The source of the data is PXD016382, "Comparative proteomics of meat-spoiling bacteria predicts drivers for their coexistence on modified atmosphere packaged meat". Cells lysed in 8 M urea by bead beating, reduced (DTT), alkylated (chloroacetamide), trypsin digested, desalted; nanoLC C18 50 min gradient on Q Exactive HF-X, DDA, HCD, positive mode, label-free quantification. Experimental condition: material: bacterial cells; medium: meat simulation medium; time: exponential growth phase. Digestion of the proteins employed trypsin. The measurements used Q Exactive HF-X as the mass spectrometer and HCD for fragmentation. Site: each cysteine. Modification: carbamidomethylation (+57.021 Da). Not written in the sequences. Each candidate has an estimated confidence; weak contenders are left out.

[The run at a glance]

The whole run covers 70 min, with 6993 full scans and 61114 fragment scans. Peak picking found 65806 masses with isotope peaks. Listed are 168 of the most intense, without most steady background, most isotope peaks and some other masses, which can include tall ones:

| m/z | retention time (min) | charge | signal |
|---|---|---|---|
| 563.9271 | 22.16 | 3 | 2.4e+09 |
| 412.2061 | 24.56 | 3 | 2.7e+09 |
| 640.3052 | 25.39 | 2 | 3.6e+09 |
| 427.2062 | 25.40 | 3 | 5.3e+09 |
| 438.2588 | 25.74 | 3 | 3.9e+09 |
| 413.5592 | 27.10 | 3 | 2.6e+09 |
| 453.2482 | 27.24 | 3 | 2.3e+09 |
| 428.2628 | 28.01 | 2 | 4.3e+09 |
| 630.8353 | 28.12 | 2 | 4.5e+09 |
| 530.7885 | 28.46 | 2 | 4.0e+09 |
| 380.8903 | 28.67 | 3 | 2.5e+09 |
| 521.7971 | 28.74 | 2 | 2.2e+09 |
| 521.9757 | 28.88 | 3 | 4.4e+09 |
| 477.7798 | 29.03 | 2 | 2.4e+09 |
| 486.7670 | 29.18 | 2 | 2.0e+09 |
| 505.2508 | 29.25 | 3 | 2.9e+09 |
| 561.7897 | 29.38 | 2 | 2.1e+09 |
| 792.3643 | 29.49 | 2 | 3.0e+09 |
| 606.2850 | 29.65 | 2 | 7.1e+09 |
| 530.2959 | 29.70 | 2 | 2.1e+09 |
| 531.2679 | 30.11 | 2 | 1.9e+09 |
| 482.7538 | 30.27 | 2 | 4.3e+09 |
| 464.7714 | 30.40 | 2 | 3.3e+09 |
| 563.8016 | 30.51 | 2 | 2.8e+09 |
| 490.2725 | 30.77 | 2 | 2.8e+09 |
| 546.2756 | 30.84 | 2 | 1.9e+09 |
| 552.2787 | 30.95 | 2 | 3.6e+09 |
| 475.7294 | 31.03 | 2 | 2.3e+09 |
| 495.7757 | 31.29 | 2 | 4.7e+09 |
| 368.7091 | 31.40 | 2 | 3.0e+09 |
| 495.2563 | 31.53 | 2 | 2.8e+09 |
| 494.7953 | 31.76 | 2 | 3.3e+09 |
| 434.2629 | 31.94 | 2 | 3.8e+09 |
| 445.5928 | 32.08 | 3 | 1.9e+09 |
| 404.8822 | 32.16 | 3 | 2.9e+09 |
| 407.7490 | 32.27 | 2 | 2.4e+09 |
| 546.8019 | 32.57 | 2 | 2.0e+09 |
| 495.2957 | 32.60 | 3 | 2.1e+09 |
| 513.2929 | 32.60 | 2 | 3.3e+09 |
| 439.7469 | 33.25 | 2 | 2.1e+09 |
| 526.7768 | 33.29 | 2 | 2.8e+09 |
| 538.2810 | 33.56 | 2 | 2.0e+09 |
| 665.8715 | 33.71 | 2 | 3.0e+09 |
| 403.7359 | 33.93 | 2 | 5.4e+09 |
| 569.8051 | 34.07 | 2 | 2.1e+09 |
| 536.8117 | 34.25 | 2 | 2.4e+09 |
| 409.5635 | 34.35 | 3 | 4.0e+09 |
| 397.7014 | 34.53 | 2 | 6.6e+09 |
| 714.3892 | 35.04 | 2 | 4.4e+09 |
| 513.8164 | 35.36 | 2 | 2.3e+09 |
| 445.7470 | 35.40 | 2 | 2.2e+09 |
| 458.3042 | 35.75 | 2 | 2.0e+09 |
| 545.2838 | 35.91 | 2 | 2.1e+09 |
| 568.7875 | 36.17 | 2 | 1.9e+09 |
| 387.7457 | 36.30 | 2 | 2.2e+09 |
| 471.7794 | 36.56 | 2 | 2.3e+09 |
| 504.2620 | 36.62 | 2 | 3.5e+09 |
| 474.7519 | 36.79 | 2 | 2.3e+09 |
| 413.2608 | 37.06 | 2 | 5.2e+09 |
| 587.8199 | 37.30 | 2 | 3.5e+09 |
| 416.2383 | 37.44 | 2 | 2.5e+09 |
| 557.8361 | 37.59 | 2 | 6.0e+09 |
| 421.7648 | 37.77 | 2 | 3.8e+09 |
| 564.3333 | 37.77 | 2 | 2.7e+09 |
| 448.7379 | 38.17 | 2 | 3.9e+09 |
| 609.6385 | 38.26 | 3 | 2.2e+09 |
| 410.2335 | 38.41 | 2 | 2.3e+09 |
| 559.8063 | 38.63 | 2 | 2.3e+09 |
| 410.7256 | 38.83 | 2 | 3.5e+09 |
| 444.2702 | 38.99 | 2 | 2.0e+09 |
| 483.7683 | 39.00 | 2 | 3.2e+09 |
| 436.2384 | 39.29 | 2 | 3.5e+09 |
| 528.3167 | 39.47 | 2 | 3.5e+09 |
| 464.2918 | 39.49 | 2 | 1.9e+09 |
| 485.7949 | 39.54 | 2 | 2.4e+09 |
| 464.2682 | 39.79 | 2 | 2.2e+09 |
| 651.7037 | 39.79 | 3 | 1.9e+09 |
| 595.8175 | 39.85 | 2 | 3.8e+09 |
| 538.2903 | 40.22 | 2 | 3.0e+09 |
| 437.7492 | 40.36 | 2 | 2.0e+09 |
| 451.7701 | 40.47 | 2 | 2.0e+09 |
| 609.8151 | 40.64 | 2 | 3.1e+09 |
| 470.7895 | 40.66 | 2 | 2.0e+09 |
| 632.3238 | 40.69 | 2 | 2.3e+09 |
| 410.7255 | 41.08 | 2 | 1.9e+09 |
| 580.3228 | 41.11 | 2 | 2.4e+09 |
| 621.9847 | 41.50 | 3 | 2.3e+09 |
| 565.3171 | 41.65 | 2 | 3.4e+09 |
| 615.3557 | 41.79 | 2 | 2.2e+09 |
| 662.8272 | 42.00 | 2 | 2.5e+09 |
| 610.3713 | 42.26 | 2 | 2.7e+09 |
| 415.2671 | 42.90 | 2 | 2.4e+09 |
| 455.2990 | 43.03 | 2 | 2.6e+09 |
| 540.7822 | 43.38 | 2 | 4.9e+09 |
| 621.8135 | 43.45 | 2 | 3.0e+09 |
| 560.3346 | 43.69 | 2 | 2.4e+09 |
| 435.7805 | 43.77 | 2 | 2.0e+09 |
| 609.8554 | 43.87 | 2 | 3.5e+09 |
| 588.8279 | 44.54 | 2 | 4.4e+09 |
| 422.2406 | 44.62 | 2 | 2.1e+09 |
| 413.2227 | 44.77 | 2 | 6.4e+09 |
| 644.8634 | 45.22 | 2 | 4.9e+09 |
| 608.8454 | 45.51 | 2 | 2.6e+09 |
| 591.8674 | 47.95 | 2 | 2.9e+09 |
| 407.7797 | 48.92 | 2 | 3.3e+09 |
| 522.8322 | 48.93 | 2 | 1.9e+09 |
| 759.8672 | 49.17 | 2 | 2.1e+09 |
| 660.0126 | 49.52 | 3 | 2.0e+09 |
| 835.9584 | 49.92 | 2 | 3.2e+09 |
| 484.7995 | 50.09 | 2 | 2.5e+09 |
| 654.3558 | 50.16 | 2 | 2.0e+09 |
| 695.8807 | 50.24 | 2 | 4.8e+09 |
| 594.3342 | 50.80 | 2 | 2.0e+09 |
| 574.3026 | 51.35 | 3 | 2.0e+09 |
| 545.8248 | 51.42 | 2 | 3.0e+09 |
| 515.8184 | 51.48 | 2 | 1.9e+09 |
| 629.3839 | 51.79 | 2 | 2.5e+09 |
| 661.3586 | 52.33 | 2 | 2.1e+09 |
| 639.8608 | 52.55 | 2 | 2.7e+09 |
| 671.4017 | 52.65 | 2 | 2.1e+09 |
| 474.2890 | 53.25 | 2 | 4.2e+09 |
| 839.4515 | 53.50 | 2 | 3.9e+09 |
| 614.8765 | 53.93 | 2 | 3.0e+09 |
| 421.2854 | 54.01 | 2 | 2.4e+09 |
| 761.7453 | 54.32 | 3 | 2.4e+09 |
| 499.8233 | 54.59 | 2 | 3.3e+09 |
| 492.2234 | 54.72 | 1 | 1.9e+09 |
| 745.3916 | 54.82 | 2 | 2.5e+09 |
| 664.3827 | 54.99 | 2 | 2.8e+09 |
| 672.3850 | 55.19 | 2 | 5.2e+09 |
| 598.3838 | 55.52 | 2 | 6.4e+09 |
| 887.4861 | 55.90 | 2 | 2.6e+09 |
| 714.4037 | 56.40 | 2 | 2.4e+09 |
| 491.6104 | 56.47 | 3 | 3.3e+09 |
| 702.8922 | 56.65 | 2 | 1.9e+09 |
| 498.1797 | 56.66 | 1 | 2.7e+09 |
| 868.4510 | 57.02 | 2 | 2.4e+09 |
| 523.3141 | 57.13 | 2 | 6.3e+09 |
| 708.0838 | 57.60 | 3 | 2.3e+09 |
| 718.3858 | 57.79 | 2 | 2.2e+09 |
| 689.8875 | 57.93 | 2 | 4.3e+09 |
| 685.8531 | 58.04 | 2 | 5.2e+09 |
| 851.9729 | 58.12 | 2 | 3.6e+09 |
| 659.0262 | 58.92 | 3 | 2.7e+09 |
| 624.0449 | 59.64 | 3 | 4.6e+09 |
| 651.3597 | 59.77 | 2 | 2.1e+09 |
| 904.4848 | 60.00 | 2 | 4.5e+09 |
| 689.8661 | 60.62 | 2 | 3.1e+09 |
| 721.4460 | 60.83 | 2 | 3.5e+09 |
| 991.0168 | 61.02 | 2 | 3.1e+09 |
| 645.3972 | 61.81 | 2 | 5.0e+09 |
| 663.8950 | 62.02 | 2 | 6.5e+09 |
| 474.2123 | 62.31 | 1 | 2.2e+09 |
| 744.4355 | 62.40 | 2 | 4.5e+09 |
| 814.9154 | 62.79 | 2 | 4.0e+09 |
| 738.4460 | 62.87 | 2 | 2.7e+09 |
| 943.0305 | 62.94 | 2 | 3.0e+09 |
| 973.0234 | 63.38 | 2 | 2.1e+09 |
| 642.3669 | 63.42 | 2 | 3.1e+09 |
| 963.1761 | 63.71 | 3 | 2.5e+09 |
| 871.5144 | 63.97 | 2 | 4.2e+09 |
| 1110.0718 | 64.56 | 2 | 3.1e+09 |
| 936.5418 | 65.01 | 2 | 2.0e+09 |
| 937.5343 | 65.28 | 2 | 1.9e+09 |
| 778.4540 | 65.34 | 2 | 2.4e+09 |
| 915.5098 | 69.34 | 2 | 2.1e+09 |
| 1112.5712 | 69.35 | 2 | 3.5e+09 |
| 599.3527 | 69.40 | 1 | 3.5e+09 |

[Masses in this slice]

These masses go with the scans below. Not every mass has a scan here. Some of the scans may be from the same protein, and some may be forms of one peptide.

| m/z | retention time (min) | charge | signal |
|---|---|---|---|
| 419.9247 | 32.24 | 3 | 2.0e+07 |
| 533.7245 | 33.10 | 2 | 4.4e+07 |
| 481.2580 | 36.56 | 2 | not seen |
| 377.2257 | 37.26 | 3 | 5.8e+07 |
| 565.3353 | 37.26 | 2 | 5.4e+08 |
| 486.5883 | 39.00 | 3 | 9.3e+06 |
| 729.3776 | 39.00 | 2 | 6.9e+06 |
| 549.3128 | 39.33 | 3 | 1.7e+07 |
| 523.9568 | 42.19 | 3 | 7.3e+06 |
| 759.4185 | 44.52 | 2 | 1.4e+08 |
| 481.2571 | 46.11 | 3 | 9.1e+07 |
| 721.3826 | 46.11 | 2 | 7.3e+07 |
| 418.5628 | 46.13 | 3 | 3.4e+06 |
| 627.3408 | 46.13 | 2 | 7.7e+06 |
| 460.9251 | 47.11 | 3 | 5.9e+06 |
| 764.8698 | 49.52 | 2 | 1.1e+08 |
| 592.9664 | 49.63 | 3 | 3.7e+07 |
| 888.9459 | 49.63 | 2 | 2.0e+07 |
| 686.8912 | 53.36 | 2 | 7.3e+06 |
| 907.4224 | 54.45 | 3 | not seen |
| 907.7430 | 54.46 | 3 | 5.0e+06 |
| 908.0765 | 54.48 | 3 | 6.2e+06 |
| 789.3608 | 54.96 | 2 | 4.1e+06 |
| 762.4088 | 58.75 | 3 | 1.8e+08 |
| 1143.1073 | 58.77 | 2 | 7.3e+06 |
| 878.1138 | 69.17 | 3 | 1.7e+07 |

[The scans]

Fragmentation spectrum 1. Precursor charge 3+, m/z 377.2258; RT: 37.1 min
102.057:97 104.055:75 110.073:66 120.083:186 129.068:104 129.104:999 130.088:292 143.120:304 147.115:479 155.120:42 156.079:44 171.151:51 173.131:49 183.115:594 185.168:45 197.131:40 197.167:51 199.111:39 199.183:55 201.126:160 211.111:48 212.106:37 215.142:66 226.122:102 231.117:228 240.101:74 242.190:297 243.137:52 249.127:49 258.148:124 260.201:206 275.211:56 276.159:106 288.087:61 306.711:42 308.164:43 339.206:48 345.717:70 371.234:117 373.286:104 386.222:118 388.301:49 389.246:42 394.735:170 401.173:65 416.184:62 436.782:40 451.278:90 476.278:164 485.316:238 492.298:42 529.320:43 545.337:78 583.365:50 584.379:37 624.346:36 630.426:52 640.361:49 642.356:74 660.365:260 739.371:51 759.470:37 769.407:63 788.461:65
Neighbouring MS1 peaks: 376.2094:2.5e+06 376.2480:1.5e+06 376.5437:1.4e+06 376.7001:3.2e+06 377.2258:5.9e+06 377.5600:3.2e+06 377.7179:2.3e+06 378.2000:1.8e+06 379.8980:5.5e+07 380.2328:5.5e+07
Rank 1: EVLKDGDLIK
ID confidence: 99%
From: Methionine aminopeptidase (map, A0A7Z8D0P1)
Matched peaks: {"y1 +K": 147.12, "y2 +I": 260.20, "y3 +L": 373.29, "y5 +GD": 545.34, "y6 +D": 660.37, "y7 +K": 788.46, "y7^2": 394.74, "y8^2 +L": 451.28, "b6": 642.36, "y1-18": 129.10, "y1-17": 130.09, "y2-18": 242.19, "y7-17^2": 386.22, "y9-17^2": 492.30, "b2-18": 211.11, "b6-18": 624.35, "b7-18": 739.37, "a1": 102.06, "a2": 201.13, "int(DGD)": 288.09, "int(DGDL)": 401.17, "int(KDGD)": 416.18}

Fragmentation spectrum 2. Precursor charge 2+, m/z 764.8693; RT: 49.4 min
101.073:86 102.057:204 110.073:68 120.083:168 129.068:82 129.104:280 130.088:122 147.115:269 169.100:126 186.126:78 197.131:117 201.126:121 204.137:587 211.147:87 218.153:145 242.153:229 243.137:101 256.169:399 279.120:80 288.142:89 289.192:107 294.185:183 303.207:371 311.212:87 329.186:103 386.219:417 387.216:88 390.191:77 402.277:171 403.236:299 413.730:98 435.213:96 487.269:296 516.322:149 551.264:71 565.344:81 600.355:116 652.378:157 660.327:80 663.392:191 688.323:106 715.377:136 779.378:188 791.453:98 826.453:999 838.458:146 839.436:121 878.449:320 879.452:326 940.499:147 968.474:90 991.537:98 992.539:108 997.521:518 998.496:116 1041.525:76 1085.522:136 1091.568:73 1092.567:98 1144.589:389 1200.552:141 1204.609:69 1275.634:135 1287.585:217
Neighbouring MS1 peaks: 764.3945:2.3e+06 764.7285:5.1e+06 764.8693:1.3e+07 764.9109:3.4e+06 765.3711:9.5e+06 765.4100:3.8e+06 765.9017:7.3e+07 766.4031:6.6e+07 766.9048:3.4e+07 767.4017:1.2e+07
Rank 1: GALSDSCWSYVVGK
ID confidence: 99%
From: Methionine aminopeptidase (map, A0A7Z8D0P1)
Matched peaks: {"y1 +K": 147.12, "y2 +G": 204.14, "y3 +V": 303.21, "y4 +V": 402.28, "y5 +Y": 565.34, "y6 +S": 652.38, "y7 +W": 838.46, "y8 +C": 998.50, "y9 +S": 1085.52, "y10 +D": 1200.55, "y11 +S": 1287.59, "b2 +GA": 129.07, "b3 +L": 242.15, "b4 +S": 329.19, "y1-18": 129.10, "y1-17": 130.09, "y2-18": 186.13, "a2": 101.07, "int(VVG)": 256.17}

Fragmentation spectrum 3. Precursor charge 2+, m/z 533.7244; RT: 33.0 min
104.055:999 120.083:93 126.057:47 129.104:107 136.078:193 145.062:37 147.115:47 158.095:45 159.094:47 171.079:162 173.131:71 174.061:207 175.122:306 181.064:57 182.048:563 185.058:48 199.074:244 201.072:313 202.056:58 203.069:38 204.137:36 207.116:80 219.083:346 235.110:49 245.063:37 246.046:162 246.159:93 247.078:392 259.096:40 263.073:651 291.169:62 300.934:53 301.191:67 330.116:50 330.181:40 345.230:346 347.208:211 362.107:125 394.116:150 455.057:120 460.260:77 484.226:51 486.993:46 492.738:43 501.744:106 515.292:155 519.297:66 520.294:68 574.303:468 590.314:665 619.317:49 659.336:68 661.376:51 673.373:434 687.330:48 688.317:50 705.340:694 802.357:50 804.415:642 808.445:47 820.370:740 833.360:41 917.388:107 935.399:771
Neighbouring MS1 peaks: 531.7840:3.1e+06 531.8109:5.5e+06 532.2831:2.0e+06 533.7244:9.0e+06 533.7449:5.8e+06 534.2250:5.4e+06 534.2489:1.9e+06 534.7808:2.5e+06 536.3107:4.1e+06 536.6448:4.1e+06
Rank 1: MDDN(+0.98)GWTAR
ID confidence: 99%
From: Methionine aminopeptidase (map, A0A7Z8D0P1)
Matched peaks: {"y1 +R": 175.12, "y2 +A": 246.16, "y3 +T": 347.21, "y5 +GW": 590.31, "y6 +N(+0.98)": 705.34, "y7 +D": 820.37, "y8 +D": 935.40, "b2 +MD": 247.08, "b3 +D": 362.11, "y1-17": 158.10, "y3-17": 330.18, "y6-18": 687.33, "y6-17": 688.32, "y7-18": 802.36, "y8-18": 917.39, "a2": 219.08, "imm(M)": 104.06, "imm(W)": 159.09}

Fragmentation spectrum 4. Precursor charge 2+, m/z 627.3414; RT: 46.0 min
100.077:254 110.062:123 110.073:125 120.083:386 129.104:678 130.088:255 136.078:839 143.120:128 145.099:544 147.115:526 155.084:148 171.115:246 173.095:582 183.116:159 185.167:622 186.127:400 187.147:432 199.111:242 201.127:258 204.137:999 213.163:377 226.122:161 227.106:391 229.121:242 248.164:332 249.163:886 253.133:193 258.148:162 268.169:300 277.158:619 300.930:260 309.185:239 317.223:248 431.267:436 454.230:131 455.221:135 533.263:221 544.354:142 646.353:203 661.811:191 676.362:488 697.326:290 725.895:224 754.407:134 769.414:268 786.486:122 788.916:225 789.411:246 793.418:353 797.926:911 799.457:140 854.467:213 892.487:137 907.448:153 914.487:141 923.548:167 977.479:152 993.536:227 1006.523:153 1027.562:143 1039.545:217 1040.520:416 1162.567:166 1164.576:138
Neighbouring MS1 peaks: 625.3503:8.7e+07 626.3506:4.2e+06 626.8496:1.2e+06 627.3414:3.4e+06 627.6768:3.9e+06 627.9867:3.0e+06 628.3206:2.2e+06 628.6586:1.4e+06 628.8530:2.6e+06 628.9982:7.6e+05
Rank 1: PELDHLMAVTK
ID confidence: 90%
From: Methionine aminopeptidase (map, A0A7Z8D0P1)
Matched peaks: {"y1 +K": 147.12, "y2 +T": 248.16, "y7": 799.46, "y8 +D": 914.49, "b2 +PE": 227.11, "b4 +LD": 455.22, "b8": 907.45, "b8^2": 454.23, "b9 +V": 1006.52, "y1-18": 129.10, "y1-17": 130.09, "a2": 199.11, "imm(H)": 110.07}

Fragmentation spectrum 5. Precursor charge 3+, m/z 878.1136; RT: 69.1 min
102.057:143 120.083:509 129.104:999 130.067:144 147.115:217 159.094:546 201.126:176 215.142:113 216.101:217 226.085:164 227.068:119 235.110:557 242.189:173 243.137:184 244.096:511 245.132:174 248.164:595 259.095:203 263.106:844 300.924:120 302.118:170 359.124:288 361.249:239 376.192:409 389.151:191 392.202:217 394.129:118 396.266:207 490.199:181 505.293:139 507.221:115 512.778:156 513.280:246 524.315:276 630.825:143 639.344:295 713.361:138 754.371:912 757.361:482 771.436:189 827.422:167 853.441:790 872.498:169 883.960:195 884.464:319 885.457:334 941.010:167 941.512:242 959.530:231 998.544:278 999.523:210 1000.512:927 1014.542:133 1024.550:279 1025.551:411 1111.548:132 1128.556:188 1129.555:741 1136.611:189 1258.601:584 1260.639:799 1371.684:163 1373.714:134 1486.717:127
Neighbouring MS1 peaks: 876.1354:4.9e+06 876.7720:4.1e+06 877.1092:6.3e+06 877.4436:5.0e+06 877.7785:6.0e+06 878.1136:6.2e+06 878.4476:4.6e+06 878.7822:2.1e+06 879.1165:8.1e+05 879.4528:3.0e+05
Rank 1: DFIKPGITSWDIEEFVDDYITK with an M+1 precursor
ID confidence: 99%
From: Methionine aminopeptidase (map, A0A7Z8D0P1)
Matched peaks: {"y1 +K": 147.12, "y2 +T": 248.16, "y3 +I": 361.25, "y4 +Y": 524.32, "y5 +D": 639.34, "y6 +D": 754.37, "y7 +V": 853.44, "y8 +F": 1000.51, "y9 +E": 1129.56, "y10 +E": 1258.60, "y11 +I": 1371.68, "y12 +D": 1486.72, "b2 +DF": 263.11, "b3 +I": 376.19, "b8": 872.50, "b9 +S": 959.53, "b11 +WD": 1260.64, "b11^2": 630.83, "y1-18": 129.10, "y9-18": 1111.55, "a2": 235.11, "int(IT)": 215.14, "int(IK)": 242.19, "int(IE)": 243.14, "int(EE)": 259.10, "int(WD)": 302.12, "int(SWD)": 389.15, "int(DDY)": 394.13, "int(IKPG)": 396.27, "int(TSWD)": 490.20, "imm(E)": 102.06, "imm(F)": 120.08, "imm(W)": 159.09}

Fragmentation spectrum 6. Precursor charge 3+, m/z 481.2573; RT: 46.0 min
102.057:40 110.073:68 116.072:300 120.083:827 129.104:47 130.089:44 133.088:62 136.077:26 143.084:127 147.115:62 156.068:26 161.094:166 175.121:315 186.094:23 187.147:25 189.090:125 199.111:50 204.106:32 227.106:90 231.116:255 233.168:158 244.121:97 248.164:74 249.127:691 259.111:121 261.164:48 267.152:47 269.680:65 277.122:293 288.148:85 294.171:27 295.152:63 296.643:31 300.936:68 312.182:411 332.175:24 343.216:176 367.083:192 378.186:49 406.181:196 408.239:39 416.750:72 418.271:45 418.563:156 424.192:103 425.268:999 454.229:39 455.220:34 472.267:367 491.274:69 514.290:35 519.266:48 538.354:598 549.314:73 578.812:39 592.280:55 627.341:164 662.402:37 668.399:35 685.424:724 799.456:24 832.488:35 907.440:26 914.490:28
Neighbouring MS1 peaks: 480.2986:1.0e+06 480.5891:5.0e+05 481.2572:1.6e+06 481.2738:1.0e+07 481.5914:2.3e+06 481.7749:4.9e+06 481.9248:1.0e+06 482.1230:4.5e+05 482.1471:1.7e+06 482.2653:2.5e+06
Against scan 4, the neutral mass is about 188.08 Da heavier. The two peak together, so the shorter may have broken off the longer in the ion source. The peaks in common include that scan's y1, y2, y7 and y8.
Rank 1: STPELDHLMAVTK
ID confidence: 90%
From: Methionine aminopeptidase (map, A0A7Z8D0P1)
Matched peaks: {"y1 +K": 147.12, "y2 +T": 248.16, "y4 +AV": 418.27, "y5 +M": 549.31, "y6 +L": 662.40, "y7 +H": 799.46, "y8 +D": 914.49, "y9^2 +L": 514.29, "y10^2 +E": 578.81, "y11^2 +P": 627.34, "y11^3": 418.56, "b2 +ST": 189.09, "y1-18": 129.10, "y1-17": 130.09, "y2-17^2": 116.07, "a2": 161.09, "imm(E)": 102.06, "imm(H)": 110.07}
Looks chimeric with: EFFILHR, 2+, precursor 481.27. Ions: y1 175.12, b2 277.12, y2 312.18, b3 424.19, y3 425.27, y4 538.35, y5 685.42, y6 832.49

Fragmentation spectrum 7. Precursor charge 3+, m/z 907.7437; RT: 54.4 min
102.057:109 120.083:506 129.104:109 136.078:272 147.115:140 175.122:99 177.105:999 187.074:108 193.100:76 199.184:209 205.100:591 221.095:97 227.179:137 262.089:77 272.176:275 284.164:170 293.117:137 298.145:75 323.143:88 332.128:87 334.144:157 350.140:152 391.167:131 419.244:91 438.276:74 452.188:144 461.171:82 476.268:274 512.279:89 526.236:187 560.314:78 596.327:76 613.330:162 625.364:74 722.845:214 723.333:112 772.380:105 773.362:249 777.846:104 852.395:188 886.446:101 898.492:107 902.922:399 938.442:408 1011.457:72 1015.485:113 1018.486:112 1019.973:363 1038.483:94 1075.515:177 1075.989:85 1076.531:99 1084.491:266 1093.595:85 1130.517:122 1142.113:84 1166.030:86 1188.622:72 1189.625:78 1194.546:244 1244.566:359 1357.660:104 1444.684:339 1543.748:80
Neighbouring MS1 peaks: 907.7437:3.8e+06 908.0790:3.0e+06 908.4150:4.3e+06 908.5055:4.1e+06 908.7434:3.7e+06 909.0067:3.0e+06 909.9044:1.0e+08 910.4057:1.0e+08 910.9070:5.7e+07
Rank 1: GFEGYEYATCVSINDEICHGFPR
ID confidence: 99%
From: Methionine aminopeptidase (map, A0A7Z8D0P1)
Matched peaks: {"y1 +R": 175.12, "y2 +P": 272.18, "y3 +F": 419.24, "y4 +G": 476.27, "y5 +H": 613.33, "y6 +C": 773.36, "y7 +I": 886.45, "y8 +E": 1015.49, "y9 +D": 1130.52, "y10 +N": 1244.57, "y11 +I": 1357.66, "y12 +S": 1444.68, "y12^2": 722.85, "y13 +V": 1543.75, "y13^2": 772.38, "y14^2 +C": 852.40, "y15^2 +T": 902.92, "y16^2 +A": 938.44, "y17^2 +Y": 1019.97, "y18^2 +E": 1084.49, "y19^2 +Y": 1166.03, "y20^2 +G": 1194.55, "b2 +GF": 205.10, "b3 +E": 334.14, "b4 +G": 391.17, "y17-17^2": 1011.46, "y18-17^2": 1075.99, "a2": 177.11, "int(EG)": 187.07, "int(GY-28)": 193.10, "int(GY)": 221.10, "int(TC)": 262.09, "int(YE)": 293.12, "int(EGY-18)": 332.13, "int(EGY)": 350.14, "imm(E)": 102.06, "imm(F)": 120.08, "imm(Y)": 136.08}

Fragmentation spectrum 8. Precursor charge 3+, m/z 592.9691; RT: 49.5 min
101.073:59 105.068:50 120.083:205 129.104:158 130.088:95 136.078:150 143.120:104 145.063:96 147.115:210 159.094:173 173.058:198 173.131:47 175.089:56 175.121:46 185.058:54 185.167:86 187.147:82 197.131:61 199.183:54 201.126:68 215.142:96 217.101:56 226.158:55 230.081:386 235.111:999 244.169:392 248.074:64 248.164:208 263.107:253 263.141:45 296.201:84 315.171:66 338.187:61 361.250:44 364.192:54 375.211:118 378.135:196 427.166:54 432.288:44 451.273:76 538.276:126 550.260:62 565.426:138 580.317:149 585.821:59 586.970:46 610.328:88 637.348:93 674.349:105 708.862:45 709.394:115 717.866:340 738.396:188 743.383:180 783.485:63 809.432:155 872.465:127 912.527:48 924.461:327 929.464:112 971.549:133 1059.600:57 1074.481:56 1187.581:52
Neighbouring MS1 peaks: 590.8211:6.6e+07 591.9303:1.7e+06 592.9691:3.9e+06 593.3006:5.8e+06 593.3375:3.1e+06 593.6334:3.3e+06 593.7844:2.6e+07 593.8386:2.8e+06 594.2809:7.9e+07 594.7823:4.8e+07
Rank 1: DGGLSCQFEHTLAITK
ID confidence: 50%
Alternative assignments: DGGISCQFEHTLAITK - 50%
These differ only by I and L, which have the same mass.
From: Methionine aminopeptidase (map, A0A7Z8D0P1)
Matched peaks, assuming the first: {"y1 +K": 147.12, "y2 +T": 248.16, "y3 +I": 361.25, "y4 +A": 432.29, "y7 +HTL": 783.49, "y8 +E": 912.53, "y9 +F": 1059.60, "y11^2 +CQ": 674.35, "y12^2 +S": 717.87, "b2 +DG": 173.06, "b3 +G": 230.08, "y1-18": 129.10, "y1-17": 130.09, "y10-17^2": 585.82, "y12-18^2": 708.86, "a2": 145.06, "int(GGLS)": 315.17, "imm(Q)": 101.07, "imm(F)": 120.08}
Looks chimeric with: DFDATVYMPK, 2+, precursor 593.78. Ions: y2 244.17, b2 263.11, y3 375.21, b3 378.14, y4 538.28, y5 637.35, y6 738.40, y7 809.43, y8 924.46

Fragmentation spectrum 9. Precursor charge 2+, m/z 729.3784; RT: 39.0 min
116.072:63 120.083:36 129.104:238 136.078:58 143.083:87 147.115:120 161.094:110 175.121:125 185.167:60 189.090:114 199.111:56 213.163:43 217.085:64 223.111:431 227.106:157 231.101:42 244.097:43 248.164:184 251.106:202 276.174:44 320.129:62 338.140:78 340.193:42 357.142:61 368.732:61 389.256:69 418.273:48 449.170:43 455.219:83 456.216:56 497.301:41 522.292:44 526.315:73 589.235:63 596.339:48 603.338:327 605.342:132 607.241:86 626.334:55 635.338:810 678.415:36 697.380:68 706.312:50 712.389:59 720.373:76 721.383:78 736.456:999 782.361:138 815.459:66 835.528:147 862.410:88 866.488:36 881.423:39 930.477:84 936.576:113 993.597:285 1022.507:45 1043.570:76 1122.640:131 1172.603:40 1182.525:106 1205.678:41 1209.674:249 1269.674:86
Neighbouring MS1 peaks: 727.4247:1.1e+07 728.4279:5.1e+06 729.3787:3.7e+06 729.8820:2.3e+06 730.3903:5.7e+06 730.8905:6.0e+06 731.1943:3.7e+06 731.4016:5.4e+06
Relative to scan 6, this peptide measures about 15.99 Da heavier. The peaks in common include scan 6's b2, y1, y2 and y4. Shifted by that mass, divided by the ion's charge: scan 6's y7 to 815.46, y8 to 930.48, y9^2 to 522.29, y11^2 to 635.34.
Rank 1: STPELDHLM(+15.99)AVTK
ID confidence: 99%
From: Methionine aminopeptidase (map, A0A7Z8D0P1)
Matched peaks: {"y1 +K": 147.12, "y2 +T": 248.16, "y4 +AV": 418.27, "y7 +HLM(+15.99)": 815.46, "y8 +D": 930.48, "y9 +L": 1043.57, "y9^2": 522.29, "y11 +PE": 1269.67, "y11^2": 635.34, "b2 +ST": 189.09, "y1-18": 129.10, "y8-64": 866.49, "y11-64": 1205.68, "y11-64^2": 603.34, "y11-18^2": 626.33, "a2": 161.09, "prec-64^2": 697.38, "prec-18^2": 720.37, "int(PEL)": 340.19, "int(PELD)": 455.22}

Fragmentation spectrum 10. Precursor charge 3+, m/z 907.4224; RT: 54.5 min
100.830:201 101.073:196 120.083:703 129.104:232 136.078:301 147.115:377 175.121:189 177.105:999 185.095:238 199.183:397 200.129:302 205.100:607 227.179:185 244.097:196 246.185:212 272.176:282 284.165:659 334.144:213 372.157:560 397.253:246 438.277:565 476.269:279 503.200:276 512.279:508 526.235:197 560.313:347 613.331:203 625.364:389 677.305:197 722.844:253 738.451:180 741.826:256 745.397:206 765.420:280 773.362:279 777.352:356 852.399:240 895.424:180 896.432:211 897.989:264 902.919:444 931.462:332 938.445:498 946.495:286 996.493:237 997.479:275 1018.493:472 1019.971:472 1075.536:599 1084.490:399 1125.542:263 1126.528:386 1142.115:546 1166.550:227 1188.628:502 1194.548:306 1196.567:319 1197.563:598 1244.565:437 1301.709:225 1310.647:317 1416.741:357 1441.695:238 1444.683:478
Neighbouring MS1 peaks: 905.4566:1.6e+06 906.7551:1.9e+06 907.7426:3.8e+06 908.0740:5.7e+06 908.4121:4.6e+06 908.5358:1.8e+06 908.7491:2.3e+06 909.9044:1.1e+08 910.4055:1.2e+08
Rank 1: GFEGYKYATCVSINDEICHGFPR
ID confidence: 99%
From: a variant or close relative of Methionine aminopeptidase (map, A0A7Z8D0P1)
Matched peaks: {"y1 +R": 175.12, "y2 +P": 272.18, "y4 +GF": 476.27, "y5 +H": 613.33, "y6 +C": 773.36, "y10": 1244.57, "y12 +SI": 1444.68, "y12^2": 722.84, "y14^2 +CV": 852.40, "y15^2 +T": 902.92, "y16^2 +A": 938.45, "y17^2 +Y": 1019.97, "b2 +GF": 205.10, "b3 +E": 334.14, "y8-18": 997.48, "a2": 177.11, "imm(F)": 120.08, "imm(Y)": 136.08}
Looks chimeric with: NEQMLAETFDEELSR, 2+, precursor 906.42. Ions: b2 244.10, b3 372.16, b4 503.20, y7 895.42, y10 1196.57

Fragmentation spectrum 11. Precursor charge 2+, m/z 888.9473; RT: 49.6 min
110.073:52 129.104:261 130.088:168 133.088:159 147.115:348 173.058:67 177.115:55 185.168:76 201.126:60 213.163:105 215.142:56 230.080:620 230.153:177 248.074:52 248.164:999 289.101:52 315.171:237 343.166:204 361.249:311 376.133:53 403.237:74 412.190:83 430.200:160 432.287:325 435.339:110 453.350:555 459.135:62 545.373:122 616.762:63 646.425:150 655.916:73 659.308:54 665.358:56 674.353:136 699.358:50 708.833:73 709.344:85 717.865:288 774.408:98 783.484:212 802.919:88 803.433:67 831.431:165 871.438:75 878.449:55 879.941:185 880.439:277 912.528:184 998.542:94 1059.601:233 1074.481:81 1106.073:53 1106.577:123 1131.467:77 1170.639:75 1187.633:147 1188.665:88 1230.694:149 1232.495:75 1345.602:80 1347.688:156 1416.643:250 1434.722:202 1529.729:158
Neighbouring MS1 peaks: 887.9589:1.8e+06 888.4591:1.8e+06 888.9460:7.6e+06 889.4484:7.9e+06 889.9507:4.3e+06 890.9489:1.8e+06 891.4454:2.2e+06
Rank 1: DGGLSCQFEHTLAITK
ID confidence: 50%
Alternative assignments: DGGISCQFEHTLAITK - 50%
These differ only by I and L, which have the same mass.
From: Methionine aminopeptidase (map, A0A7Z8D0P1)
Matched peaks, assuming the first: {"y1 +K": 147.12, "y2 +T": 248.16, "y3 +I": 361.25, "y4 +A": 432.29, "y5 +L": 545.37, "y6 +T": 646.43, "y7 +H": 783.48, "y8 +E": 912.53, "y9 +F": 1059.60, "y11 +CQ": 1347.69, "y11^2": 674.35, "y12 +S": 1434.72, "y12^2": 717.87, "y13^2 +L": 774.41, "y14^2 +G": 802.92, "y15^2 +G": 831.43, "b2 +DG": 173.06, "b3 +G": 230.08, "b4 +L": 343.17, "b5 +S": 430.20, "b10": 1131.47, "b11^2 +T": 616.76, "b12 +L": 1345.60, "b13 +A": 1416.64, "b14 +I": 1529.73, "y1-18": 129.10, "y1-17": 130.09, "y2-18": 230.15, "y10-17": 1170.64, "b5-18": 412.19, "a4": 315.17, "prec-18^2": 879.94, "prec-17^2": 880.44, "int(LS)": 201.13, "int(TL)": 215.14, "int(SC)": 248.07, "int(CQ)": 289.10, "int(SCQ)": 376.13, "imm(H)": 110.07}

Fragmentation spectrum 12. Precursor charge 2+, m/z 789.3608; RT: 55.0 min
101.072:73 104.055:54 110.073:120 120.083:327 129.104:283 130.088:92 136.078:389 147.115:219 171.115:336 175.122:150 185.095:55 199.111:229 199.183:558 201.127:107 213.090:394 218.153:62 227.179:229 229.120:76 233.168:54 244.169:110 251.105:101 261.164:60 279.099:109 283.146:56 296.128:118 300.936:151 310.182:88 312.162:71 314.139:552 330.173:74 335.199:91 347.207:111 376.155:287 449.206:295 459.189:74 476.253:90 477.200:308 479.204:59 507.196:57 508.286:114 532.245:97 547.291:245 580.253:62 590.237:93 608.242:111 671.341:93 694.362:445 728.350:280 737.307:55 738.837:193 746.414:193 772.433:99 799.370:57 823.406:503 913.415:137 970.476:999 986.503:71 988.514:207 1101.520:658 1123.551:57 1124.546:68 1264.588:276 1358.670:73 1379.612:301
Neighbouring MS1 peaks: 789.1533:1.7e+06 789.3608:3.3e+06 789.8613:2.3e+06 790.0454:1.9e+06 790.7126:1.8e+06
Rank 1: TPDYMFEFAETAR
ID confidence: 99%
From: N5-carboxyaminoimidazole ribonucleotide mutase (purE, A0A5F0MY69)
Matched peaks: {"y1 +R": 175.12, "y3 +TA": 347.21, "y4 +E": 476.25, "y5 +A": 547.29, "y6 +F": 694.36, "y7 +E": 823.41, "y8 +F": 970.48, "y9 +M": 1101.52, "y10 +Y": 1264.59, "y11 +D": 1379.61, "y12^2 +P": 738.84, "b2 +TP": 199.11, "b3 +D": 314.14, "b4 +Y": 477.20, "b5 +M": 608.24, "b3-18": 296.13, "b5-18": 590.24, "b6-18": 737.31, "a2": 171.12, "a4": 449.21, "a5": 580.25, "int(PD-28)": 185.10, "int(PD)": 213.09, "int(DY-28)": 251.11, "int(DY)": 279.10, "int(PDY)": 376.16, "int(PDYM)": 507.20, "imm(M)": 104.06, "imm(F)": 120.08, "imm(Y)": 136.08}

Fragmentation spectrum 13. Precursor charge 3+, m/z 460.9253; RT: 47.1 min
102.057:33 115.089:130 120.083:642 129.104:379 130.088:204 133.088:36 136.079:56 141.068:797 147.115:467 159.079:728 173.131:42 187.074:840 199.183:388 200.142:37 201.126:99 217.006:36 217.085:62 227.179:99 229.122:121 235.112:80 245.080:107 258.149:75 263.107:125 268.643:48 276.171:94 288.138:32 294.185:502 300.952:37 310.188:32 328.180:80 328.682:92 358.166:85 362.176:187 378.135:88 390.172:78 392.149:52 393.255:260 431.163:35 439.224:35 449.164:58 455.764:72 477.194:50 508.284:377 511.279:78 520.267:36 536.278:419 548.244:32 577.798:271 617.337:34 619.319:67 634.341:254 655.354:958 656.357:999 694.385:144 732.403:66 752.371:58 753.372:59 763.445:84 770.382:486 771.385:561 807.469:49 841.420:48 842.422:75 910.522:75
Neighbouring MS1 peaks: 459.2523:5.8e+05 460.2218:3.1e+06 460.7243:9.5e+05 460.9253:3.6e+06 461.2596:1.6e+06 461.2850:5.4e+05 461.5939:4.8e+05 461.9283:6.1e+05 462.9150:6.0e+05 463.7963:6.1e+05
Rank 1: ILDEFKVPYEK
ID confidence: 99%
From: N5-carboxyaminoimidazole ribonucleotide mutase (purE, A0A5F0MY69)
Matched peaks: {"y1 +K": 147.12, "y3 +YE": 439.22, "y4 +P": 536.28, "y4^2": 268.64, "y6 +KV": 763.45, "y7 +F": 910.52, "y7^2": 455.76, "y9^2 +DE": 577.80, "y10^2 +L": 634.34, "b2 +IL": 227.18, "y1-18": 129.10, "y1-17": 130.09, "y2-18": 258.15, "y5-18": 617.34, "y8-18^2": 511.28, "a2": 199.18, "int(LDE)": 358.17, "int(PYE)": 390.17, "int(DEF)": 392.15, "imm(E)": 102.06, "imm(F)": 120.08, "imm(Y)": 136.08}

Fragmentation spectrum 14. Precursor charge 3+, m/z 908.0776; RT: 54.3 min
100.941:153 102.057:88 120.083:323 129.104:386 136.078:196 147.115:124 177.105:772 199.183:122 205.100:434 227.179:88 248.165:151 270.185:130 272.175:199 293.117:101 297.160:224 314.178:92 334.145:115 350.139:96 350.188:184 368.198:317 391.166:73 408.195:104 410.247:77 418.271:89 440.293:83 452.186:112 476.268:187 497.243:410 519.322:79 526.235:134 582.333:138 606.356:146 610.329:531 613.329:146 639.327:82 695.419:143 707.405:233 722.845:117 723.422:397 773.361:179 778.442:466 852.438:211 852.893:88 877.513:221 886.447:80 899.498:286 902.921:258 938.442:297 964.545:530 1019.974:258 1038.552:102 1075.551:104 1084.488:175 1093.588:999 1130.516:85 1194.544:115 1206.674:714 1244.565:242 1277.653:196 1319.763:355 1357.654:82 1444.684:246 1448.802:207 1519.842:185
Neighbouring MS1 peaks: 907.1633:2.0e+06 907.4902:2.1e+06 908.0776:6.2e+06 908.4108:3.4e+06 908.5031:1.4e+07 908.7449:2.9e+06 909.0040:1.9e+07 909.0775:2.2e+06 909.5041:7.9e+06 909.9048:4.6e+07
Rank 1: GFEGYEYATCVSINDEICHGFPR with an M+1 precursor
ID confidence: 99%
From: Methionine aminopeptidase (map, A0A7Z8D0P1)
Matched peaks: {"y2 +PR": 272.18, "y4 +GF": 476.27, "y5 +H": 613.33, "y6 +C": 773.36, "y7 +I": 886.45, "y9 +DE": 1130.52, "y10 +N": 1244.57, "y11 +I": 1357.65, "y12 +S": 1444.68, "y12^2": 722.85, "y15^2 +TCV": 902.92, "y16^2 +A": 938.44, "y17^2 +Y": 1019.97, "y18^2 +E": 1084.49, "y20^2 +GY": 1194.54, "b2 +GF": 205.10, "b3 +E": 334.15, "b4 +G": 391.17, "a2": 177.11, "int(EGY)": 350.14, "imm(E)": 102.06, "imm(F)": 120.08, "imm(Y)": 136.08}

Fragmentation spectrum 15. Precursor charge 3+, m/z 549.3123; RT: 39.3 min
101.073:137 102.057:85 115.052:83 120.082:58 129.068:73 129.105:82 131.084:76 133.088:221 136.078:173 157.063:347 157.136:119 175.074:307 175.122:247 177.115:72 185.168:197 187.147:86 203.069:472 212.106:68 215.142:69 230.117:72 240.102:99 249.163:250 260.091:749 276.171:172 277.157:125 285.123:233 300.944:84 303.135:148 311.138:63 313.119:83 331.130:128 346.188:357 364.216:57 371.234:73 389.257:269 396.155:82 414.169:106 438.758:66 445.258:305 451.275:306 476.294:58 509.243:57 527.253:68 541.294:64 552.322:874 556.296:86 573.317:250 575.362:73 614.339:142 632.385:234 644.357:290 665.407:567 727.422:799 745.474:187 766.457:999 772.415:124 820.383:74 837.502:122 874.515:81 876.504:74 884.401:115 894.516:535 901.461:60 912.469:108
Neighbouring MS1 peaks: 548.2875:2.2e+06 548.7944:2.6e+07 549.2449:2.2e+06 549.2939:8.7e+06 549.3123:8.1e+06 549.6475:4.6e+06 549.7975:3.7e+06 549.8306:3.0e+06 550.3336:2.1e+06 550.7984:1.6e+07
Rank 1: KALYVGIEQAQVGNR
ID confidence: 99%
From: Methionine aminopeptidase (map, A0A7Z8D0P1)
Matched peaks: {"y1 +R": 175.12, "y3 +GN": 346.19, "y4 +V": 445.26, "y5 +Q": 573.32, "y6 +A": 644.36, "y7 +Q": 772.42, "y8 +E": 901.46, "b4": 476.29, "b5 +V": 575.36, "b6 +G": 632.39, "b7 +I": 745.47, "b8 +E": 874.52, "y5-17": 556.30, "imm(Q)": 101.07, "imm(E)": 102.06, "imm(Y)": 136.08}
Looks chimeric with: SDGATLYITR, 2+, precursor 548.80. Ions: b2 203.07, b3 260.09, y2 276.17, b4 331.13, y3 389.26, y4 552.32, y5 665.41, y6 766.46, y8 894.52

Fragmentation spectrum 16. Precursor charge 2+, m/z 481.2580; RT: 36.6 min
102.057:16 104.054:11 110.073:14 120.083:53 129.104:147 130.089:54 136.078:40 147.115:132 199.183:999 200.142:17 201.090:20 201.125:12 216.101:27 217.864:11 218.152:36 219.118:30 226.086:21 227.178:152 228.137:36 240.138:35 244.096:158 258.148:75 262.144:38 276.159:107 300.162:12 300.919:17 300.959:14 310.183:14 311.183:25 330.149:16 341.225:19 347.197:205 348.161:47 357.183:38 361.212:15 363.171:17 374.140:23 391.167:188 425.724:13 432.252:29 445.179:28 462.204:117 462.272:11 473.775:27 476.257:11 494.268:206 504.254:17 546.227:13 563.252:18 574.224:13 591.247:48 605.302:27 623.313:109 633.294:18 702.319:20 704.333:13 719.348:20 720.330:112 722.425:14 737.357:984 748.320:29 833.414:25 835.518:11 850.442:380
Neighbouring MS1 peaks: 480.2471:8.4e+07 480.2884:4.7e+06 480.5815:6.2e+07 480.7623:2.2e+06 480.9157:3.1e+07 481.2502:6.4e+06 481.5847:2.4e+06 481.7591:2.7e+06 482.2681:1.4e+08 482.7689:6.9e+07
Rank 1: KISDNQEK
ID confidence: 90%
From: DUF4365 domain-containing protein (MX635_01020, A0AAW8R6C9)
Matched peaks: {"y1 +K": 147.12, "y2 +E": 276.16, "y5 +DNQ": 633.29, "y6 +S": 720.33, "y7 +I": 833.41, "y1-18": 129.10, "y1-17": 130.09, "y2-18": 258.15, "y6-18": 702.32, "imm(E)": 102.06}

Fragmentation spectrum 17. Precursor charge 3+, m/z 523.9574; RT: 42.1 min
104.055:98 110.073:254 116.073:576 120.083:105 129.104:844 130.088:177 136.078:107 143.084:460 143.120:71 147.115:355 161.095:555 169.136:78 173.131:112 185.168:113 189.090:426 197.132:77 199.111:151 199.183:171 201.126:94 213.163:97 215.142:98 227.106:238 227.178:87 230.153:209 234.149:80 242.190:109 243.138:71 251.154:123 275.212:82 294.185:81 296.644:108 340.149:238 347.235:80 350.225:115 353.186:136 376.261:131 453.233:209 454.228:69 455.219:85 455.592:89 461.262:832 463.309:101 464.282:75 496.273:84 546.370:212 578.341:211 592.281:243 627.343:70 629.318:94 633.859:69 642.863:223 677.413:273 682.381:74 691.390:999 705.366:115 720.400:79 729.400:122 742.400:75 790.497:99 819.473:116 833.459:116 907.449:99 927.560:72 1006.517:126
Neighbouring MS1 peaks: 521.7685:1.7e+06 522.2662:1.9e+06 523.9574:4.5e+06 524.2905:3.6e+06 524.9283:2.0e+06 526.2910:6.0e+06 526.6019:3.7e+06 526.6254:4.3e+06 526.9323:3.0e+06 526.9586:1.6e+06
Against scan 6, the neutral mass is about 128.10 Da heavier. Shared peaks include scan 6's b2 and y1. Shifted by that mass: that scan's y2 to 376.26 (y3 here), y4 to 546.37 (y5 here), y5 to 677.41 (y6 here), y6 to 790.50 (y7 here), y7 to 927.56 (y8 here).
Rank 1: STPELDHLMAVTKK
ID confidence: 99%
From: Methionine aminopeptidase (map, A0A7Z8D0P1)
Matched peaks: {"y1 +K": 147.12, "y2 +K": 275.21, "y3 +T": 376.26, "y5 +AV": 546.37, "y6 +M": 677.41, "y7 +L": 790.50, "y8 +H": 927.56, "y8^2": 464.28, "y10^2 +LD": 578.34, "y11^2 +E": 642.86, "y12^2 +P": 691.39, "y12^3": 461.26, "b2 +ST": 189.09, "y1-18": 129.10, "y1-17": 130.09, "y11-18^2": 633.86, "y12-18^2": 682.38, "a2": 161.10, "int(HLMA)": 453.23, "int(PELD)": 455.22, "int(PELDH)": 592.28, "int(PELDHL)": 705.37, "imm(M)": 104.06, "imm(H)": 110.07}

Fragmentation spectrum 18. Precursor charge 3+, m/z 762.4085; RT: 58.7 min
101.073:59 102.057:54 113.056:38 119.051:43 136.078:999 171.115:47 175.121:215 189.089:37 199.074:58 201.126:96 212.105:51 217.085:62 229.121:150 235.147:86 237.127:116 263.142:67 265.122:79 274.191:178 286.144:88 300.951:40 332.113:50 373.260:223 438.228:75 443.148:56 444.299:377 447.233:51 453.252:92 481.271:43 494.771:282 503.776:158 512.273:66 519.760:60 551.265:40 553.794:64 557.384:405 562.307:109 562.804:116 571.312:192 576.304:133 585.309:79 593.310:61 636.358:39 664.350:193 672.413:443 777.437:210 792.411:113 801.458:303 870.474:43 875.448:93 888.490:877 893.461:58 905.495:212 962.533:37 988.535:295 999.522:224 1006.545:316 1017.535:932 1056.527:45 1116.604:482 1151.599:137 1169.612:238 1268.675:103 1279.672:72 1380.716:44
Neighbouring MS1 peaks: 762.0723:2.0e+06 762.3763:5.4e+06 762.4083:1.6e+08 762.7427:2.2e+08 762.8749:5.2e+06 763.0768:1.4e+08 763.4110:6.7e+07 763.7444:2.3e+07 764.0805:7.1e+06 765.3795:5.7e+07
Rank 1: IGDIGHAIQTYVESEDLAVVR
ID confidence: 99%
From: Methionine aminopeptidase (map, A0A7Z8D0P1)
Matched peaks: {"y1 +R": 175.12, "y2 +V": 274.19, "y3 +V": 373.26, "y4 +A": 444.30, "y5 +L": 557.38, "y6 +D": 672.41, "y7 +E": 801.46, "y8 +S": 888.49, "y9 +E": 1017.54, "y10 +V": 1116.60, "y11 +Y": 1279.67, "y12 +T": 1380.72, "b2 +IG": 171.12, "b3 +D": 286.14, "b6 +IGH": 593.31, "b7 +A": 664.35, "b8 +I": 777.44, "b9 +Q": 905.50, "b9^2": 453.25, "b10 +T": 1006.55, "b10^2": 503.78, "b11 +Y": 1169.61, "b11^2": 585.31, "b12 +V": 1268.68, "y8-18": 870.47, "y9-18": 999.52, "b10-18": 988.54, "b10-18^2": 494.77, "b11-18": 1151.60, "b11-18^2": 576.30, "a7": 636.36, "int(ES-28)": 189.09, "int(ES-18)": 199.07, "int(DI-28)": 201.13, "int(ES)": 217.09, "int(DI)": 229.12, "int(YV-28)": 235.15, "int(TY-28)": 237.13, "int(YV)": 263.14, "int(TY)": 265.12, "int(SED)": 332.11, "imm(Q)": 101.07, "imm(E)": 102.06, "imm(Y)": 136.08}

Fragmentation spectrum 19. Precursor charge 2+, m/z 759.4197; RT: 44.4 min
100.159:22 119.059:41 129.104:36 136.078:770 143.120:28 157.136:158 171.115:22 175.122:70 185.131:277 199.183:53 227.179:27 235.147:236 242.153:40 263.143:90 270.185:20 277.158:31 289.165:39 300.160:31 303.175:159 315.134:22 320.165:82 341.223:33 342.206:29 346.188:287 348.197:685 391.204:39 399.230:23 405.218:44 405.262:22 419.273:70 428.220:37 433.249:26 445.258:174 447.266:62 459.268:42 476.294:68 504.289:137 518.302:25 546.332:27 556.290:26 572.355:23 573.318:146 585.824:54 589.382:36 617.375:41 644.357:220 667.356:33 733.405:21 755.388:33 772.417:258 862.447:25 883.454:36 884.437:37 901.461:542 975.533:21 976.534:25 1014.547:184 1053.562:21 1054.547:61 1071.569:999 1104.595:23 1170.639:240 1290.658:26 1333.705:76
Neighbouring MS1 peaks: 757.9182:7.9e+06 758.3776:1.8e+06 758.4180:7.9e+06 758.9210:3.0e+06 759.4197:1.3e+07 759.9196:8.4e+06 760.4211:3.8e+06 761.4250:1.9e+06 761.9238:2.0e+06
Relative to scan 15, the neutral mass is about 128.09 Da lighter. Recurring here: that scan's y1, y3, y4, y5, y6, y7 and y8. Moved by the same mass: scan 15's b4 to 348.20 (b3 here), b5 to 447.27 (b4 here), b6 to 504.29 (b5 here), b7 to 617.38 (b6 here).
Rank 1: ALYVGIEQAQVGNR
ID confidence: 99%
From: Methionine aminopeptidase (map, A0A7Z8D0P1)
Matched peaks: {"y1 +R": 175.12, "y2 +N": 289.17, "y3 +G": 346.19, "y4 +V": 445.26, "y5 +Q": 573.32, "y6 +A": 644.36, "y7 +Q": 772.42, "y8 +E": 901.46, "y9 +I": 1014.55, "y10 +G": 1071.57, "y11 +V": 1170.64, "y11^2": 585.82, "y12 +Y": 1333.71, "y12^2": 667.36, "b2 +AL": 185.13, "b3 +Y": 348.20, "b4 +V": 447.27, "b5 +G": 504.29, "b6 +I": 617.38, "y5-17": 556.29, "y7-17": 755.39, "y8-18": 883.45, "y8-17": 884.44, "y10-18": 1053.56, "y10-17": 1054.55, "a2": 157.14, "a4": 419.27, "a5": 476.29, "a6": 589.38, "int(GI-28)": 143.12, "int(GI)": 171.12, "int(YV-28)": 235.15, "int(YV)": 263.14, "int(VGI)": 270.19, "int(LY)": 277.16, "int(GIE)": 300.16, "int(YVG)": 320.17, "int(VGIE)": 399.23, "int(GIEQ)": 428.22, "int(LYVG)": 433.25, "imm(Y)": 136.08}

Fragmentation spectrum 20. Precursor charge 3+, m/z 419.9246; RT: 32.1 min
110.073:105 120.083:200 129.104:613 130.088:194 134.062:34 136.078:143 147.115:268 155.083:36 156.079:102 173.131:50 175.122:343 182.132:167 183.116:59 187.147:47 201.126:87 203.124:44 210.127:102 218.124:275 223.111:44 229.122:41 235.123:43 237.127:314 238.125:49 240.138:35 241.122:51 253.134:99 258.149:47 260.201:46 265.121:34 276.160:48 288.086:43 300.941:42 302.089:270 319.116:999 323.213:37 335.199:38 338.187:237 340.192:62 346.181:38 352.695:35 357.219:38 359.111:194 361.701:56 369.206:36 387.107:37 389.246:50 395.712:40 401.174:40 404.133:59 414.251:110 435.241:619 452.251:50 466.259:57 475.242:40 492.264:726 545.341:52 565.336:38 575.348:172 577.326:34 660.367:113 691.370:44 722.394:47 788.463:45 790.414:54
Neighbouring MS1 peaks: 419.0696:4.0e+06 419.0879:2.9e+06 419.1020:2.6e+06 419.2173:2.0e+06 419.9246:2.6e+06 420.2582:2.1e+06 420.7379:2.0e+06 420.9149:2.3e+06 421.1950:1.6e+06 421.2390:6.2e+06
Relative to scan 1, the neutral mass is about 128.10 Da heavier. Recurring here: that scan's y1, y2, y5, y6 and y7.
Rank 1: KEVLKDGDLIK
ID confidence: 90%
From: Methionine aminopeptidase (map, A0A7Z8D0P1)
Matched peaks: {"y1 +K": 147.12, "y2 +I": 260.20, "y3^2 +L": 187.15, "y5 +GD": 545.34, "y6 +D": 660.37, "y7 +K": 788.46, "y10^2 +EVL": 565.34, "b2 +KE": 258.15, "b3 +V": 357.22, "y1-18": 129.10, "y1-17": 130.09, "b2-18": 240.14, "b2-17": 241.12, "b3-17": 340.19, "prec-17^3": 414.25}

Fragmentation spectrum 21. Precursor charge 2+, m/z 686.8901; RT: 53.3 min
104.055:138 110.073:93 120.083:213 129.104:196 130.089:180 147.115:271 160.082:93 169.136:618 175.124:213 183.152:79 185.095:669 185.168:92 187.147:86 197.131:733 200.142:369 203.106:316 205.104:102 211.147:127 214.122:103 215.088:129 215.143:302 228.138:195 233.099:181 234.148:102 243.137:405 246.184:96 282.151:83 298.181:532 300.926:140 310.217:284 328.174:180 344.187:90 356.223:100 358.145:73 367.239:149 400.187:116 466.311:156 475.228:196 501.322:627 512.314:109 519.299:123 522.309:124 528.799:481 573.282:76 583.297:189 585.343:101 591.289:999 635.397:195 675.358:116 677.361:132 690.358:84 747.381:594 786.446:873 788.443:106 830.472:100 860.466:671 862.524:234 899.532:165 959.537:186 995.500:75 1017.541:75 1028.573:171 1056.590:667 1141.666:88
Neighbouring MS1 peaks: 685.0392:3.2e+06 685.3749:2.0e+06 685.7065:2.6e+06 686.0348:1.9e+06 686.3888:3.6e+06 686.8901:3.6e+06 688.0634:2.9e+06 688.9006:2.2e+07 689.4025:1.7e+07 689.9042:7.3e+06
Rank 1: TTLPVIGVPMESK with an M+1 precursor
ID confidence: 99%
From: N5-carboxyaminoimidazole ribonucleotide mutase (purE, A0A5F0MY69)
Matched peaks: {"y1 +K": 147.12, "y2 +S": 234.15, "y5 +PME": 591.29, "y6 +V": 690.36, "y7 +G": 747.38, "y8 +I": 860.47, "y9 +V": 959.54, "y10 +P": 1056.59, "y10^2": 528.80, "y11^2 +L": 585.34, "b2 +TT": 203.11, "b5 +LPV": 512.31, "y1-18": 129.10, "y1-17": 130.09, "y5-18": 573.28, "b2-18": 185.10, "b3-18": 298.18, "int(LPV)": 310.22, "int(VPM)": 328.17, "int(PME)": 358.15, "int(PVIG)": 367.24, "int(PVIGV)": 466.31, "imm(M)": 104.06}

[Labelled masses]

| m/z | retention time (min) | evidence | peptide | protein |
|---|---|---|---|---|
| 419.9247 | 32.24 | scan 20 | KEVLKDGDLIK | map |
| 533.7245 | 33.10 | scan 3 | MDDN(+0.98)GWTAR | map |
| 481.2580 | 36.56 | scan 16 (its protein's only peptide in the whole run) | KISDNQEK | DUF4365 domain-containing protein (A0AAW8R6C9) (rests on one peptide) |
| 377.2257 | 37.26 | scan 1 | EVLKDGDLIK | map |
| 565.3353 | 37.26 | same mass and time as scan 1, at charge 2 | EVLKDGDLIK | map |
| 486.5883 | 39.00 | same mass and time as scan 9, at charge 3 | STPELDHLM(+15.99)AVTK | map |
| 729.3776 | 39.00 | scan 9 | STPELDHLM(+15.99)AVTK | map |
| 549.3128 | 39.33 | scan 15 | KALYVGIEQAQVGNR | map |
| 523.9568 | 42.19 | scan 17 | STPELDHLMAVTKK | map |
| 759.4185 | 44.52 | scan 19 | ALYVGIEQAQVGNR | map |
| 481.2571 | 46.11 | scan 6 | STPELDHLMAVTK | map |
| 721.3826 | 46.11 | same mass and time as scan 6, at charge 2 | STPELDHLMAVTK | map |
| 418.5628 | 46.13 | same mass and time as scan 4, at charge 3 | PELDHLMAVTK | map |
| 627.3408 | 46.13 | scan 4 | PELDHLMAVTK | map |
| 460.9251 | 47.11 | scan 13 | ILDEFKVPYEK | purE |
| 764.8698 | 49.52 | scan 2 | GALSDSCWSYVVGK | map |
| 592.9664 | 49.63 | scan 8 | DGGLSCQFEHTLAITK (I or L uncertain) | map |
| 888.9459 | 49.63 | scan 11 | DGGLSCQFEHTLAITK (I or L uncertain) | map |
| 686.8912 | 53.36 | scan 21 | TTLPVIGVPMESK with an M+1 precursor | purE |
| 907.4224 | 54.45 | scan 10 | GFEGYKYATCVSINDEICHGFPR | a variant or close relative of map |
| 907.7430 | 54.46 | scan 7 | GFEGYEYATCVSINDEICHGFPR | map |
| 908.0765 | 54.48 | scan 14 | GFEGYEYATCVSINDEICHGFPR with an M+1 precursor | map |
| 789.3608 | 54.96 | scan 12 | TPDYMFEFAETAR | purE |
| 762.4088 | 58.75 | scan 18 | IGDIGHAIQTYVESEDLAVVR | map |
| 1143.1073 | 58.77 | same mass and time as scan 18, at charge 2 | IGDIGHAIQTYVESEDLAVVR | map |
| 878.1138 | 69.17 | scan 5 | DFIKPGITSWDIEEFVDDYITK with an M+1 precursor | map |

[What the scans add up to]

- Scans 1, 2, 3, 4, 5, 6, 7, 8, 9, 10, 11, 14, 15, 17, 18, 19 and 20: 14 peptides of Methionine aminopeptidase (map, A0A7Z8D0P1) or of its close relatives.
- Scans 12, 13 and 21: 3 peptides of N5-carboxyaminoimidazole ribonucleotide mutase (purE, A0A5F0MY69). These scans cover residues 16-26, 34-46 and 71-83 of its 154 residues.